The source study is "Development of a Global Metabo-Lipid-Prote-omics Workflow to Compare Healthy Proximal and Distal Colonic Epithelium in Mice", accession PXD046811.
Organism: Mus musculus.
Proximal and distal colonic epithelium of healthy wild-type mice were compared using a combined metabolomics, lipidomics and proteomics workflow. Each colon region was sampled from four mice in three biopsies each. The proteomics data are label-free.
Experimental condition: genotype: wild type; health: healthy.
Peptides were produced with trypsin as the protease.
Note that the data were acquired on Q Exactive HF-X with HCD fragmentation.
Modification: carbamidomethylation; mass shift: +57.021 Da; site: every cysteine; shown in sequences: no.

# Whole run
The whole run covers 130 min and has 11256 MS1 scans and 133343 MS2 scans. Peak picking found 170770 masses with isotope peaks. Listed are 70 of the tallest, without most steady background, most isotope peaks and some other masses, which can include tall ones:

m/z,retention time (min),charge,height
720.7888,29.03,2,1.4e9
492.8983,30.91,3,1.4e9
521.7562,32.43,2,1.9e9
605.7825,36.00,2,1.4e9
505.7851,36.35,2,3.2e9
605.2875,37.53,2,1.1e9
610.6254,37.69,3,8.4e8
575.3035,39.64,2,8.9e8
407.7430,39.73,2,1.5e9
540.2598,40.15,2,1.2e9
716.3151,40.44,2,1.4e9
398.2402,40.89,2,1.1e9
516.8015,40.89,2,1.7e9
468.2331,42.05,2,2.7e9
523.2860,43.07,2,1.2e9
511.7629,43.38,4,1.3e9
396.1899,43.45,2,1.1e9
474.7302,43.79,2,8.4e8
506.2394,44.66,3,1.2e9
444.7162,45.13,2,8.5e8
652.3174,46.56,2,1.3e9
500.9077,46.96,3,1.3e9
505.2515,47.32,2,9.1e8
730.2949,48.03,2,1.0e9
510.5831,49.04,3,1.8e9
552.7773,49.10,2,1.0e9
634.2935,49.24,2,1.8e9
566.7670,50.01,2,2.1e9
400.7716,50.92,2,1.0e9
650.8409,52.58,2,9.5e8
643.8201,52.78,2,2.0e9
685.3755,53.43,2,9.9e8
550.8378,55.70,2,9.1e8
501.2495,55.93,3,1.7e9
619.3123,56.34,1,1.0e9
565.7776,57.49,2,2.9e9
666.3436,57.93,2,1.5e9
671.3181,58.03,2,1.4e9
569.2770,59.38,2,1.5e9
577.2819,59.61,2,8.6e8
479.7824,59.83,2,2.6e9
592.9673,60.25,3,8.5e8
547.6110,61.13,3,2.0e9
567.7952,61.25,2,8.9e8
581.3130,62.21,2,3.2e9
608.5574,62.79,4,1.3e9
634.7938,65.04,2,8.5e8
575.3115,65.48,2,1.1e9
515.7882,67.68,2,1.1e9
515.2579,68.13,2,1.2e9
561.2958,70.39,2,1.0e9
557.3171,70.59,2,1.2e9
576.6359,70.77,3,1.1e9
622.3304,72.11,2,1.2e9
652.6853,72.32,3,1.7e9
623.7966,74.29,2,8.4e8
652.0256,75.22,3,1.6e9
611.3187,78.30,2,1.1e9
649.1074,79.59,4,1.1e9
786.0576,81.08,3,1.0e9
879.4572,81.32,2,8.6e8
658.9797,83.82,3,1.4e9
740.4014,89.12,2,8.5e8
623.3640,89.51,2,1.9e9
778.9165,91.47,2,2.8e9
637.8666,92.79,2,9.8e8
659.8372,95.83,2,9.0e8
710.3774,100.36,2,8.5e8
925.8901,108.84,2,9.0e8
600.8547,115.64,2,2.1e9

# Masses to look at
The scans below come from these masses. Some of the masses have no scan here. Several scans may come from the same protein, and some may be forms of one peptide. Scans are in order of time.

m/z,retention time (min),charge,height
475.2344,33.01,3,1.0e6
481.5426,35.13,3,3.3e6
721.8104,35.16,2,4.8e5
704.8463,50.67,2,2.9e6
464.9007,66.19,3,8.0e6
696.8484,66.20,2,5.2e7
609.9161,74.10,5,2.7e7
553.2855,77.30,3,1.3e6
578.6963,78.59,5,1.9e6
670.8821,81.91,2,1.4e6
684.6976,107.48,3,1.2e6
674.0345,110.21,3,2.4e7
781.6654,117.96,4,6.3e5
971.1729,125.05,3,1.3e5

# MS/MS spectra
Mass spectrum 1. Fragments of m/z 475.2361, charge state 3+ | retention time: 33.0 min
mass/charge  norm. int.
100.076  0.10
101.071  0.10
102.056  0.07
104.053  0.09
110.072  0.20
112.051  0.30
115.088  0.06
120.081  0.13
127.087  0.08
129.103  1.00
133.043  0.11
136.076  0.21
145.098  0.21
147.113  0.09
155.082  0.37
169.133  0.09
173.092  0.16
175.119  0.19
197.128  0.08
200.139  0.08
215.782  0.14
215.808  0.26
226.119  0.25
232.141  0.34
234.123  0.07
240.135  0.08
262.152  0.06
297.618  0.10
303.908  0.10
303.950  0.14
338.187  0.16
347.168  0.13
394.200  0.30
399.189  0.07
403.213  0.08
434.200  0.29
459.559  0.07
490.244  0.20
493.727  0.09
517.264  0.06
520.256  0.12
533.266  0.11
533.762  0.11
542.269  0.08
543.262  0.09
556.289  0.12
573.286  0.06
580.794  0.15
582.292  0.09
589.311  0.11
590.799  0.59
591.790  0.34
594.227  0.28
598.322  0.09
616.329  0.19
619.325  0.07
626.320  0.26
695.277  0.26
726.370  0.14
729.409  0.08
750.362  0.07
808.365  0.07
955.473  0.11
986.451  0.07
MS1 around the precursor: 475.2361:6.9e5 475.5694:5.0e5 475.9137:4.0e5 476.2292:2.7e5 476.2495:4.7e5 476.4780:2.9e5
Proposed peptide: AKSETVLTCSN[Deamidated]GR
How sure: 0.98
Explained peaks:
- y1, 175.119
- y2, 232.141
- y3, 347.168
- y4, 434.200
- y5, 594.227
- y5^2, 297.618
- y6, 695.277
- y7, 808.365
- b2, 200.139
- b5, 517.264
- b6, 616.329
- b7, 729.409
- b4-NH3, 399.189
- b6-H2O, 598.322
- imm. E, 102.056
- imm. C(cam), 133.043

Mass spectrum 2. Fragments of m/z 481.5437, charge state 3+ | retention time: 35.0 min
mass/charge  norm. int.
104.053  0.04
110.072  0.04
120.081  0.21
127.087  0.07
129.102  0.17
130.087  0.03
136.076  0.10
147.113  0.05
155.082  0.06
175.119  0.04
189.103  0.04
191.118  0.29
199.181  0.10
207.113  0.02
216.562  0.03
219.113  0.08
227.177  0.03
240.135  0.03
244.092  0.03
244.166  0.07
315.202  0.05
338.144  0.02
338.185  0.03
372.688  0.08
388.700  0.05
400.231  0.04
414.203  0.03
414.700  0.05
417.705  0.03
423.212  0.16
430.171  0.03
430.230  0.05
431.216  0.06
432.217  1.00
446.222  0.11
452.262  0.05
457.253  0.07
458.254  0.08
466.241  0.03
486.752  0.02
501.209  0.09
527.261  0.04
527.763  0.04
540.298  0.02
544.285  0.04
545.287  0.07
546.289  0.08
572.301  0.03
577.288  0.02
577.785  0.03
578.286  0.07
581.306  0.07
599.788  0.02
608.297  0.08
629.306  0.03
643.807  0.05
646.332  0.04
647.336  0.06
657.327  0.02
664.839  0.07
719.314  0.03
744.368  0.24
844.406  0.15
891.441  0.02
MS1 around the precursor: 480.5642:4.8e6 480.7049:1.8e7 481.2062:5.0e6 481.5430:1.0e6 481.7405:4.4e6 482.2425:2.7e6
Proposed peptide: NTEHSMNYQYR
How sure: 0.90
Explained peaks:
- y1, 175.119
- y2, 338.185
- y3, 466.241
- y4, 629.306
- imm. M, 104.053
- imm. H, 110.072
- imm. Y, 136.076
Probably mixed in: AFYEHAPK (2+, m/z 481.74): y1 147.113, b2 219.113, y2 244.166, y3 315.202, y4 452.262, y5 581.306, b6 719.314, y6 744.368, y7 891.441

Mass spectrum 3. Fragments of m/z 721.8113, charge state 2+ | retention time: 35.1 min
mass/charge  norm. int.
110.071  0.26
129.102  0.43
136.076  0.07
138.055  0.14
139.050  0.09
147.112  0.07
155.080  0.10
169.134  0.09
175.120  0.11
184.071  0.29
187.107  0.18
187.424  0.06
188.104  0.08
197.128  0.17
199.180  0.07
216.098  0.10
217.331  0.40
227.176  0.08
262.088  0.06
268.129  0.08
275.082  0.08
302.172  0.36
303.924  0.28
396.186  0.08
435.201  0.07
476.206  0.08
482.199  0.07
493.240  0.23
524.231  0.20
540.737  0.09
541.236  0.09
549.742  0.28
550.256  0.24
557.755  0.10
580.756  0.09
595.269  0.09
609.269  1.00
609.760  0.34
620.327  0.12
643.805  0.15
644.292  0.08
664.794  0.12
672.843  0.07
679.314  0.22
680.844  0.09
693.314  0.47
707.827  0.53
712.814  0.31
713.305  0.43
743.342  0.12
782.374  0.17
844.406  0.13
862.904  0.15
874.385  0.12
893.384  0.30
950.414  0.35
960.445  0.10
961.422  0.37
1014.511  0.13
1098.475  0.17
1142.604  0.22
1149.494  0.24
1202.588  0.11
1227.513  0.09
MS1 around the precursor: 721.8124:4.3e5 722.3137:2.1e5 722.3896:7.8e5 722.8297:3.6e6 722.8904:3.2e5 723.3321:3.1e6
Proposed peptide: NTEHSMNYQYR
How sure: 0.99
Explained peaks:
- y1, 175.120
- y5, 743.342
- y6, 874.385
- y7, 961.422
- y8, 1098.475
- y8^2, 549.742
- y9, 1227.513
- y10^2, 664.794
- b2, 216.098
- b4, 482.199
- y8-H2O^2, 540.737
- y8-NH3^2, 541.236
- a2, 188.104
- p-H2O^2, 712.814
- p-NH3^2, 713.305
- imm. H, 110.071
- imm. Y, 136.076

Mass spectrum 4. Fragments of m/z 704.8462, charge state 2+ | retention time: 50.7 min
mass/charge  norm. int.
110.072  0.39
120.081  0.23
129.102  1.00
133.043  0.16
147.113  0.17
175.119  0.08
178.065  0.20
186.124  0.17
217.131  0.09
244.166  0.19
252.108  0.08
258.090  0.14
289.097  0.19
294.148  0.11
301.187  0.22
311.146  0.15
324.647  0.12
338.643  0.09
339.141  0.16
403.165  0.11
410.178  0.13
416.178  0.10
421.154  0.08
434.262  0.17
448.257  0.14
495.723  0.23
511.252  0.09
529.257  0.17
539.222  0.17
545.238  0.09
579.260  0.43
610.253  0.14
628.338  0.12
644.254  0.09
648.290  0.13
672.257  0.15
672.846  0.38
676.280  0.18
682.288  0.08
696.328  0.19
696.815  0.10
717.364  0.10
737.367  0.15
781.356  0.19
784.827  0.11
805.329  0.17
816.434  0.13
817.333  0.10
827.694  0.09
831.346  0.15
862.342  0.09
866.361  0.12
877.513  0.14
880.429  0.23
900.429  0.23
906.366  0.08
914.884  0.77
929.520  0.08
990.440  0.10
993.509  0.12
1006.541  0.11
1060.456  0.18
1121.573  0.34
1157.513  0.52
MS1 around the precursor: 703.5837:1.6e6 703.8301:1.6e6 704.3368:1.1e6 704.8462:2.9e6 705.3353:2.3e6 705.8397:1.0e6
Proposed peptide: DGDKLVVECVM[Oxidation]K
How sure: 0.90
Explained peaks:
- y1, 147.113
- y2, 294.148
- y5, 682.288
- y6, 781.356
- y7, 880.429
- y8, 993.509
- b4, 416.178
- b5, 529.257
- b6, 628.338
- y1-H2O, 129.102
- y6-CH4SO, 717.364
- y7-CH4SO, 816.434
- b5-H2O, 511.252
- p-CH4SO^2, 672.846
- p-NH3^2, 696.328
- imm. C(cam), 133.043

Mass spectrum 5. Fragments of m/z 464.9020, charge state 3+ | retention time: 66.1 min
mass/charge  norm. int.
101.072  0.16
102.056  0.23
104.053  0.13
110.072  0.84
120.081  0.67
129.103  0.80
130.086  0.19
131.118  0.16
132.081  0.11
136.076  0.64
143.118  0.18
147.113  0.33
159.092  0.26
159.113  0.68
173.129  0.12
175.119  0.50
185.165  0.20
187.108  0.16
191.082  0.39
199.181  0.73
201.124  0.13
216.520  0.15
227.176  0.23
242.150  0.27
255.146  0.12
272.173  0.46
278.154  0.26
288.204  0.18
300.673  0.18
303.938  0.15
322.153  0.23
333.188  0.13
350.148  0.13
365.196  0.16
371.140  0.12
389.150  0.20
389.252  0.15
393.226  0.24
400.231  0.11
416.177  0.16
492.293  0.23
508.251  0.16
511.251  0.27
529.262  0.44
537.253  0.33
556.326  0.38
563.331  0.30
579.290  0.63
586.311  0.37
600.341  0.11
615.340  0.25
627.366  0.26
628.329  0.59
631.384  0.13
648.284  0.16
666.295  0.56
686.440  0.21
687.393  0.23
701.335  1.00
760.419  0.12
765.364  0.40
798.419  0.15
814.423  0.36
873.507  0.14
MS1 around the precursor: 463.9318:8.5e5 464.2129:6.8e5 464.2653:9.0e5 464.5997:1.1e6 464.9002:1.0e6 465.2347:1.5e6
Compared with scan 4, the neutral mass is about 15.99 Da lighter. Shared peaks include scan 4's b4, b5, b6 and y1. Moved by the same mass: that scan's y2 to 278.154, y5 to 666.295, y6 to 765.364.
Proposed peptide: DGDKLVVECVMK
How sure: 0.99
Explained peaks:
- y1, 147.113
- y2, 278.154
- y4, 537.253
- y5, 666.295
- y6, 765.364
- b4, 416.177
- b5, 529.262
- b6, 628.329
- y1-H2O, 129.103
- y1-NH3, 130.086
- y5-H2O, 648.284
- b5-H2O, 511.251
- internal-VEC-H2O, 371.140
- internal-VEC, 389.150
- imm. E, 102.056
- imm. M, 104.053

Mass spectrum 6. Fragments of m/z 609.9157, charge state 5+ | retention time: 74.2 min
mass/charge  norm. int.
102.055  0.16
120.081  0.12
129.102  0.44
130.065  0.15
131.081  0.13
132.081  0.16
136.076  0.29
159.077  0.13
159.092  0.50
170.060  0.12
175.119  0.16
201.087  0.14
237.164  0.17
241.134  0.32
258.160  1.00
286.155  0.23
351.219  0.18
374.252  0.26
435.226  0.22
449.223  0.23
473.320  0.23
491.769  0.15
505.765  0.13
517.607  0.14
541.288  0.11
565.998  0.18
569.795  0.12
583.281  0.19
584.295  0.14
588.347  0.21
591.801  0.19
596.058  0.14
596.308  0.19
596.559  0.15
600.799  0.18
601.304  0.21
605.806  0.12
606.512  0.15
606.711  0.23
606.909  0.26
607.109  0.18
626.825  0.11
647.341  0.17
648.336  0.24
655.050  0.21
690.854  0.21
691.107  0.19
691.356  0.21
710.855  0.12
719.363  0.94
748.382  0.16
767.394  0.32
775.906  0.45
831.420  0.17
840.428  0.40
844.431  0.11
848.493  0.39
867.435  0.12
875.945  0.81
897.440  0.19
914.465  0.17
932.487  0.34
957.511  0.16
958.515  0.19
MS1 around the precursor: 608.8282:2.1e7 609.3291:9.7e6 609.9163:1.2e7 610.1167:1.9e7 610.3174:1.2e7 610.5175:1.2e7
Proposed peptide: WVGGKHPCFIIAEIGQNHQGDIDVAKR
How sure: 0.99
Explained peaks:
- y1, 175.119
- y3, 374.252
- y4, 473.320
- y4^2, 237.164
- y5, 588.347
- y6^2, 351.219
- y11^2, 626.825
- y12^2, 690.854
- y13^2, 719.363
- y14^2, 775.906
- y14^3, 517.607
- y15^2, 840.428
- y16^2, 875.945
- y16^3, 584.295
- y17^2, 932.487
- b2, 286.155
- b10^2, 591.801
- b11^2, 648.336
- b13^2, 748.382
- y13-NH3^2, 710.855
- y14-NH3^2, 767.394
- y15-H2O^2, 831.420
- y16-NH3^2, 867.435
- b6-H2O, 647.341
- b10-NH3^2, 583.281
- a2, 258.160
- p-NH3^5, 606.512
- internal-AE, 201.087
- imm. E, 102.055
- imm. F, 120.081
- imm. W, 159.092
- p-NH3^5 M+1, 606.711
- p-NH3^5 M+2, 606.909
- p-NH3^5 M+3, 607.109
- y12^2 M+1, 691.356

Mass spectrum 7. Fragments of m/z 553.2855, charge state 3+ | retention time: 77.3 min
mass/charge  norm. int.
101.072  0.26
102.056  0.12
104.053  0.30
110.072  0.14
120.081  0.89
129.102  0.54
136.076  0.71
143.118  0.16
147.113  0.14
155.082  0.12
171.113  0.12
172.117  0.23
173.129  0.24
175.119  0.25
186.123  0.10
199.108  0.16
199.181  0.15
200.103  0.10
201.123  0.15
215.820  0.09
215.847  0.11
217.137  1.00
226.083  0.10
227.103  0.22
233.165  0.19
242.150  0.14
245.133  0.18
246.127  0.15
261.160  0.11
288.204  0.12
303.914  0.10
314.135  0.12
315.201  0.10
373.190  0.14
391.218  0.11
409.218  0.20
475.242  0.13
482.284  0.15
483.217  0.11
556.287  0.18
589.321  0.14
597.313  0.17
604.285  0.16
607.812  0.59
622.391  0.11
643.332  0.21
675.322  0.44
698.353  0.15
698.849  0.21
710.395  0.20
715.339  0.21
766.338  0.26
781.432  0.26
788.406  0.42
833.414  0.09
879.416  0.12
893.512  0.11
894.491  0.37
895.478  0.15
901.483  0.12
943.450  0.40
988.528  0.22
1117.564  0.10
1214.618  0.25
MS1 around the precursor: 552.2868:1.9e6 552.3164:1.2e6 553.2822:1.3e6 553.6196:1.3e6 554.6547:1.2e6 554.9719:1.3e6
Proposed peptide: MLQAPESILAEHYR
How sure: 0.99
Explained peaks:
- y1, 175.119
- y3, 475.242
- y4, 604.285
- y5, 675.322
- y6, 788.406
- y7, 901.483
- y8, 988.528
- y9, 1117.564
- y10, 1214.618
- y10^2, 607.812
- y11^2, 643.332
- b2, 245.133
- b3, 373.190
- y12-H2O^2, 698.353
- y12-NH3^2, 698.849
- a2, 217.137
- internal-SI-CO, 173.129
- internal-PE-CO, 199.108
- internal-QA, 200.103
- internal-SI, 201.123
- internal-PE, 227.103
- internal-LQ, 242.150
- internal-PES, 314.135
- imm. Q, 101.072
- imm. E, 102.056
- imm. M, 104.053
- imm. H, 110.072
- imm. Y, 136.076

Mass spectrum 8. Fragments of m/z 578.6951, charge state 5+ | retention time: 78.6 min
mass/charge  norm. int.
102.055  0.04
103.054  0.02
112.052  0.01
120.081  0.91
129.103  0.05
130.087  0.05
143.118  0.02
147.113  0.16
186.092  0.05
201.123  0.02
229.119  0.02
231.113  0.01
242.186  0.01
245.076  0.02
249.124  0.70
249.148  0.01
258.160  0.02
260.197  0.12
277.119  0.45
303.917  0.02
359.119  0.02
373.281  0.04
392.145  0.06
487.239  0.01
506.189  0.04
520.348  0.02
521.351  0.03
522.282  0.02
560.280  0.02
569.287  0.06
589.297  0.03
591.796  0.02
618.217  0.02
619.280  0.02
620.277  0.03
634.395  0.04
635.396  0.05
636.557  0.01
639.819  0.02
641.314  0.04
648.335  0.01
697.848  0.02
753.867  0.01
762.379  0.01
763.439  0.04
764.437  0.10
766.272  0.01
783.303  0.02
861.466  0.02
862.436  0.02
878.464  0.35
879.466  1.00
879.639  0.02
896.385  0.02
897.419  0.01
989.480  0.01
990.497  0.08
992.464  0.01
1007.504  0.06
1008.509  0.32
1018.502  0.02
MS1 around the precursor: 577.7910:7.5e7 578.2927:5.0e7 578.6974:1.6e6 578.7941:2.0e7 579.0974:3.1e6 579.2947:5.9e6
Against scan 6, the neutral mass is about 156.10 Da lighter. The peaks in common include that scan's b10^2 and b11^2. Shifted by that mass, divided by the ion's charge: scan 6's y13^2 to 641.314 (y12^2 here), y14^2 to 697.848 (y13^2 here), y15^2 to 762.379 (y14^2 here).
Proposed peptide: WVGGKHPCFIIAEIGQNHQGDIDVAK
How sure: 0.60
Explained peaks:
- y1, 147.113
- y12^2, 641.314
- y13^2, 697.848
- y14^2, 762.379
- b10^2, 591.796
- b11^2, 648.335
- y1-H2O, 129.103
- y1-NH3, 130.087
- y2-NH3, 201.123
- y14-NH3^2, 753.867
- b11-NH3^2, 639.819
- a2, 258.160
- imm. E, 102.055
- imm. F, 120.081
Probably mixed in: FEDENFILK (2+, m/z 577.79): y2 260.197, b2 277.119, y3 373.281, b3 392.145, y4 520.348, y5 634.395, y6 763.439, y7 878.464, y8 1007.504

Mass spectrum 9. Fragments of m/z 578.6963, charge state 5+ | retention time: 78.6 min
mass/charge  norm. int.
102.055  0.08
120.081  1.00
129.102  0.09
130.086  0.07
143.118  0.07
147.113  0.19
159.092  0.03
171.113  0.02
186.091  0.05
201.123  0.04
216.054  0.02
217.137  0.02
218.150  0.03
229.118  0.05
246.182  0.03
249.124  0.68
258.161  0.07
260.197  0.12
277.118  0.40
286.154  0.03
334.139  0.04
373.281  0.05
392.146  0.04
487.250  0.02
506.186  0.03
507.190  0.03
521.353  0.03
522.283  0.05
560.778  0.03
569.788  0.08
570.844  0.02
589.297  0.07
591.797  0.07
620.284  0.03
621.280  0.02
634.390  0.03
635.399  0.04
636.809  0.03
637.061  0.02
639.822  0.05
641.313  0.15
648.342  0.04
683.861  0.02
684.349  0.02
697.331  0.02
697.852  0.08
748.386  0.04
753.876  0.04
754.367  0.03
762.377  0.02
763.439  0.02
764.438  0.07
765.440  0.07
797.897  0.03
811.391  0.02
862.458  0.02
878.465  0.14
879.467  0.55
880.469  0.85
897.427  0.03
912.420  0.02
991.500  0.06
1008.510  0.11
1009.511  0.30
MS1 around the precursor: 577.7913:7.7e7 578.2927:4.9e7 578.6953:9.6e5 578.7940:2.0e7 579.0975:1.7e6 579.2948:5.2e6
Compared with scan 6, this peptide measures about 156.10 Da lighter. The peaks in common include that scan's b2, b10^2, b11^2 and b13^2. Shifted by that mass, divided by the ion's charge: that scan's y3 to 218.150 (y2 here), y13^2 to 641.313 (y12^2 here), y14^2 to 697.852 (y13^2 here), y15^2 to 762.377 (y14^2 here), y16^2 to 797.897 (y15^2 here).
Proposed peptide: WVGGKHPCFIIAEIGQNHQGDIDVAK
How sure: 0.90
Explained peaks:
- y1, 147.113
- y2, 218.150
- y12^2, 641.313
- y13^2, 697.852
- y14^2, 762.377
- y15^2, 797.897
- b2, 286.154
- b10^2, 591.797
- b11^2, 648.342
- b12^2, 683.861
- b13^2, 748.386
- y1-H2O, 129.102
- y1-NH3, 130.086
- y2-NH3, 201.123
- b11-NH3^2, 639.822
- a2, 258.161
- imm. E, 102.055
- imm. F, 120.081
- imm. W, 159.092
Probably mixed in: FEDENFILK (2+, m/z 577.79): y2 260.197, b2 277.118, y3 373.281, b3 392.146, y5 634.390, y6 763.439, y7 878.465

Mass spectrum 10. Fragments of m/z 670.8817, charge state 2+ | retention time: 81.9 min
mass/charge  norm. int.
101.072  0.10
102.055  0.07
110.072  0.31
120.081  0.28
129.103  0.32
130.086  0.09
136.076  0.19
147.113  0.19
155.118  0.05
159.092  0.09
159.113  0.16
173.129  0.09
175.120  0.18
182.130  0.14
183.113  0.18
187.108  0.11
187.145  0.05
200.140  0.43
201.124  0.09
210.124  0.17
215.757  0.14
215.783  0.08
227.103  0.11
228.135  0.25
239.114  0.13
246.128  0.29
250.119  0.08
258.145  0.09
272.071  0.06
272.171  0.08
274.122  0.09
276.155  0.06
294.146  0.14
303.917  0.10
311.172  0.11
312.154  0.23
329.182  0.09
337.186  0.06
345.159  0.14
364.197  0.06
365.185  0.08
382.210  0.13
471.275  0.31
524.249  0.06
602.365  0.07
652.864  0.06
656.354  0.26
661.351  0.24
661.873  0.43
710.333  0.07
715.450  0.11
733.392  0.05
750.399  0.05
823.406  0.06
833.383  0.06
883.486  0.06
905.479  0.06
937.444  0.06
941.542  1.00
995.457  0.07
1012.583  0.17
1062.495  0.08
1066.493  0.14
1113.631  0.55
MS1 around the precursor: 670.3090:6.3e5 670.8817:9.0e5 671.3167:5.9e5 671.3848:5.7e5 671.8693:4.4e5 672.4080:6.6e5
Proposed peptide: QVTAPELNSIIR
How sure: 0.99
Explained peaks:
- y1, 175.120
- y5, 602.365
- y6, 715.450
- y8, 941.542
- y8^2, 471.275
- y9, 1012.583
- y10, 1113.631
- b2, 228.135
- b3, 329.182
- b2-H2O, 210.124
- b3-H2O, 311.172
- b3-NH3, 312.154
- b4-H2O, 382.210
- a1, 101.072
- a2, 200.140
- p-H2O^2, 661.873
- internal-VT-CO, 173.129
- internal-VT-H2O, 183.113
- internal-VT, 201.124
- internal-PE, 227.103
- imm. E, 102.055

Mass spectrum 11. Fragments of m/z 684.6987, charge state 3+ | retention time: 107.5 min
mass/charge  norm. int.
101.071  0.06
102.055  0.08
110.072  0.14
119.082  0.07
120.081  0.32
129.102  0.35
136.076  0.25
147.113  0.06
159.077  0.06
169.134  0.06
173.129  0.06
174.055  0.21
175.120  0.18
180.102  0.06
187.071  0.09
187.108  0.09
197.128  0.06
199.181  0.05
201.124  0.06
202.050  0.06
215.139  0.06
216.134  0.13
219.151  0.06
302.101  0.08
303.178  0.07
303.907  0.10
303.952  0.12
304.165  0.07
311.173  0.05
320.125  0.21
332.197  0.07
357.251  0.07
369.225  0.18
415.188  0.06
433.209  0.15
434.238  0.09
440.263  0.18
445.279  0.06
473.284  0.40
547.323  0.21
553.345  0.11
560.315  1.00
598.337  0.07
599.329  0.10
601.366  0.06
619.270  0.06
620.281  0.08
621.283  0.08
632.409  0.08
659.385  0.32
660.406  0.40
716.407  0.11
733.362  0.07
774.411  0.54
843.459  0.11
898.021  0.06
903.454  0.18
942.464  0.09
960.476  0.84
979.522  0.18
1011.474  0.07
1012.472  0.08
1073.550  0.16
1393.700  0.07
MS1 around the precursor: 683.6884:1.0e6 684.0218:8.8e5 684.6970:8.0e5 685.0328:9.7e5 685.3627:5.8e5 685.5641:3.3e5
Proposed peptide: SKFALITW[Dioxidation]IGEDVSGLQR
How sure: 0.85
Explained peaks:
- y1, 175.120
- y2, 303.178
- y4, 473.284
- y5, 560.315
- y6, 659.385
- y7, 774.411
- y8, 903.454
- y9, 960.476
- y10, 1073.550
- b2, 216.134
- b4, 434.238
- b5, 547.323
- b6, 660.406
- b8, 979.522
- b12, 1393.700
- y9-H2O, 942.464
- a6, 632.409
- internal-GE-CO, 159.077
- internal-GE, 187.071
- internal-VS, 187.108
- internal-IT-H2O, 197.128
- internal-IT, 215.139
- internal-GED, 302.101
- internal-TW[Dioxidation], 320.125
- internal-FAL, 332.197
- internal-ITW[Dioxidation], 433.209
- internal-FALI, 445.279
- imm. Q, 101.071
- imm. E, 102.055
- imm. F, 120.081

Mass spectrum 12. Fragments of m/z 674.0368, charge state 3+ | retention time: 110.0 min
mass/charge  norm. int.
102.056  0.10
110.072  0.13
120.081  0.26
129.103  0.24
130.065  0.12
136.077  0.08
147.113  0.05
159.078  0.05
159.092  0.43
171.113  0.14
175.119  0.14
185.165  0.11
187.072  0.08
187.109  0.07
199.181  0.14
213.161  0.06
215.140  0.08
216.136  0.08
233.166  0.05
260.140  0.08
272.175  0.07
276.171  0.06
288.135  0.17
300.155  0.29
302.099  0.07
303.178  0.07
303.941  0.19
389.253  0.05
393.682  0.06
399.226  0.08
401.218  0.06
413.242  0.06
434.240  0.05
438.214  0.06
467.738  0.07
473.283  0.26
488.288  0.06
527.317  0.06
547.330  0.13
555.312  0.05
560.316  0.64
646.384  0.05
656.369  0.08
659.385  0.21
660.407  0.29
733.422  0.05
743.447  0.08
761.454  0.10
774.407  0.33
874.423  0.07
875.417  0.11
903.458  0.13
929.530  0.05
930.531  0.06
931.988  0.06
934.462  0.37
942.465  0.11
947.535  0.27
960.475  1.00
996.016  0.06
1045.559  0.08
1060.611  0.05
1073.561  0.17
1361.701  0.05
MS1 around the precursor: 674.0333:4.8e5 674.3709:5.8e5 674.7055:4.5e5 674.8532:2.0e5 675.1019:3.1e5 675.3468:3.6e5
Compared with scan 11, this peptide measures about 31.99 Da lighter. The peaks in common include scan 11's y2, y4, y5, y6, y7, y8, y9 and y10. Moved by the same mass: scan 11's b8 to 947.535, b12 to 1361.701.
Proposed peptide: SKFALITWIGEDVSGLQR
How sure: 0.99
Explained peaks:
- y1, 175.119
- y2, 303.178
- y4, 473.283
- y5, 560.316
- y6, 659.385
- y7, 774.407
- y8, 903.458
- y9, 960.475
- y10, 1073.561
- b2, 216.136
- b4, 434.240
- b5, 547.330
- b6, 660.407
- b7, 761.454
- b8, 947.535
- b9, 1060.611
- b12, 1361.701
- y9-H2O, 942.465
- b7-H2O, 743.447
- b8-H2O, 929.530
- internal-GE-CO, 159.078
- internal-IG, 171.113
- internal-GE, 187.072
- internal-VS, 187.109
- internal-IT, 215.140
- internal-TW-CO, 260.140
- internal-KF, 276.171
- internal-TW, 288.135
- internal-IGE, 300.155
- internal-GED, 302.099
- internal-ITW, 401.218
- imm. E, 102.056
- imm. F, 120.081
- imm. W, 159.092
- b8-H2O M+1, 930.531

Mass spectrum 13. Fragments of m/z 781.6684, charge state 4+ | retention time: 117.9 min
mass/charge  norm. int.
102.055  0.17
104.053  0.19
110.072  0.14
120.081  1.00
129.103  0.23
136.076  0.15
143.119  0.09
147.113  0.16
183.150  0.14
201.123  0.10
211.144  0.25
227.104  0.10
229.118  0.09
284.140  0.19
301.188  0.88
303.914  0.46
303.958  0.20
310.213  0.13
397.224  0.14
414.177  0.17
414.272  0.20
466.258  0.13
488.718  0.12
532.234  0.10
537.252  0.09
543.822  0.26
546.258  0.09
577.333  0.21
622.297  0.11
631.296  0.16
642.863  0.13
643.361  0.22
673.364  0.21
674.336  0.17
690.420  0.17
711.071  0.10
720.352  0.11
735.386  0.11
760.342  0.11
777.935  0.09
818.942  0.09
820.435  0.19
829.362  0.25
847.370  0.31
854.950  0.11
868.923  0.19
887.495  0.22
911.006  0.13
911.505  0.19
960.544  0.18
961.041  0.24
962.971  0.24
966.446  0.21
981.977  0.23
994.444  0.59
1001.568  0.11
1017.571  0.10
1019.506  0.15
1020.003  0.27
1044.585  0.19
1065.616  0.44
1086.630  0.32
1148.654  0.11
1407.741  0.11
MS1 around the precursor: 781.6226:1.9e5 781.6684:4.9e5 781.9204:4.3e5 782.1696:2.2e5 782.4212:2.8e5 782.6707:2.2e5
Proposed peptide: GRGCTVESFPLVIAGEHNIPWLLYLPGK
How sure: 0.99
Explained peaks:
- y1, 147.113
- y3, 301.188
- y4, 414.272
- y5, 577.333
- y6, 690.420
- y9, 1086.630
- y9^2, 543.822
- y14^2, 818.942
- y16^2, 911.006
- y17^2, 960.544
- y19^2, 1065.616
- b5, 532.234
- b6, 631.296
- b7, 760.342
- b8, 847.370
- b9, 994.444
- b10^2, 546.258
- b18^2, 962.971
- b19^2, 1019.506
- y1-H2O, 129.103
- b8-H2O, 829.362
- b9-H2O^2, 488.718
- b10-H2O^2, 537.252
- b14-H2O^2, 735.386
- a9, 966.446
- internal-PL-CO, 183.150
- internal-TV, 201.123
- internal-PL, 211.144
- internal-VE, 229.118
- internal-PW, 284.140
- internal-PLV, 310.213
- internal-IPW, 397.224
- imm. E, 102.055
- imm. H, 110.072
- imm. F, 120.081
- imm. Y, 136.076
- y16^2 M+1, 911.505
- y17^2 M+1, 961.041
- b19^2 M+1, 1020.003

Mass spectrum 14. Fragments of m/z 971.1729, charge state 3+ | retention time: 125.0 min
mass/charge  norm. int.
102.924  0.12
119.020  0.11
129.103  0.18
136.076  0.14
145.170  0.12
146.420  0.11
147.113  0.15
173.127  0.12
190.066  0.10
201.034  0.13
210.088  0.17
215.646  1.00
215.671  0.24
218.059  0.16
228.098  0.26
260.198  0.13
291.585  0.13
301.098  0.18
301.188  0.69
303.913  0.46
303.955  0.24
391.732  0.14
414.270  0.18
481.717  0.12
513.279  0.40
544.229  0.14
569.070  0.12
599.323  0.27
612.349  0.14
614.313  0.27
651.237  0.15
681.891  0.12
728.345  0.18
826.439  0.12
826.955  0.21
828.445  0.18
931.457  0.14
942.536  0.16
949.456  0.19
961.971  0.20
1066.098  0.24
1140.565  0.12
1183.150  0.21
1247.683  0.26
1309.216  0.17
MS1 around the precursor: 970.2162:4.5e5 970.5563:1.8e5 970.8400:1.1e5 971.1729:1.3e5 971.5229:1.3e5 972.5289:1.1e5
Compared with scan 13, this peptide measures about 212.15 Da lighter. The peaks in common include that scan's y1, y3 and y4.
Proposed peptide: GCTVESFPLVIAGEHN[Deamidated]IPWLLYLPGK
How sure: 0.75
Explained peaks:
- y1, 147.113
- y3, 301.188
- y4, 414.270
- y19^2, 1066.098
- y21^2, 1183.150
- y22^2, 1247.683
- b2, 218.059
- b18^2, 961.971
- y1-H2O, 129.103
- b3-H2O, 301.098
- a2, 190.066
- imm. Y, 136.076

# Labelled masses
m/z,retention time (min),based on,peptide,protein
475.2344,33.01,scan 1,AKSETVLTCSN[Deamidated]GR,Itga3
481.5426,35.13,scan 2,NTEHSMNYQYR,Ilf3
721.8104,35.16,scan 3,NTEHSMNYQYR,Ilf3
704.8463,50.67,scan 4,DGDKLVVECVM[Oxidation]K,Fabp4
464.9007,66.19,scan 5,DGDKLVVECVMK,Fabp4
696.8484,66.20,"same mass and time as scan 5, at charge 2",DGDKLVVECVMK,Fabp4
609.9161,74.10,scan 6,WVGGKHPCFIIAEIGQNHQGDIDVAKR,Nans
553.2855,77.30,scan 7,MLQAPESILAEHYR,Nme4
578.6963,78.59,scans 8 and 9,WVGGKHPCFIIAEIGQNHQGDIDVAK,Nans
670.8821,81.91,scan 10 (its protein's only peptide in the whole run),QVTAPELNSIIR,Tle5 (rests on one peptide)
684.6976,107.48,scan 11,SKFALITW[Dioxidation]IGEDVSGLQR,Cotl1
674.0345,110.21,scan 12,SKFALITWIGEDVSGLQR,Cotl1
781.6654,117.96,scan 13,GRGCTVESFPLVIAGEHNIPWLLYLPGK,Ggact
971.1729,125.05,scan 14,GCTVESFPLVIAGEHN[Deamidated]IPWLLYLPGK (uncertain),"Ggact, if the peptide is right"

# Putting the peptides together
- Scans 6 and 9: 2 peptides of N-acetylneuraminate-9-phosphate synthase (Nans, Q99J77). These scans cover residues 12-38 of its 359 residues. Scan 8 may belong here too.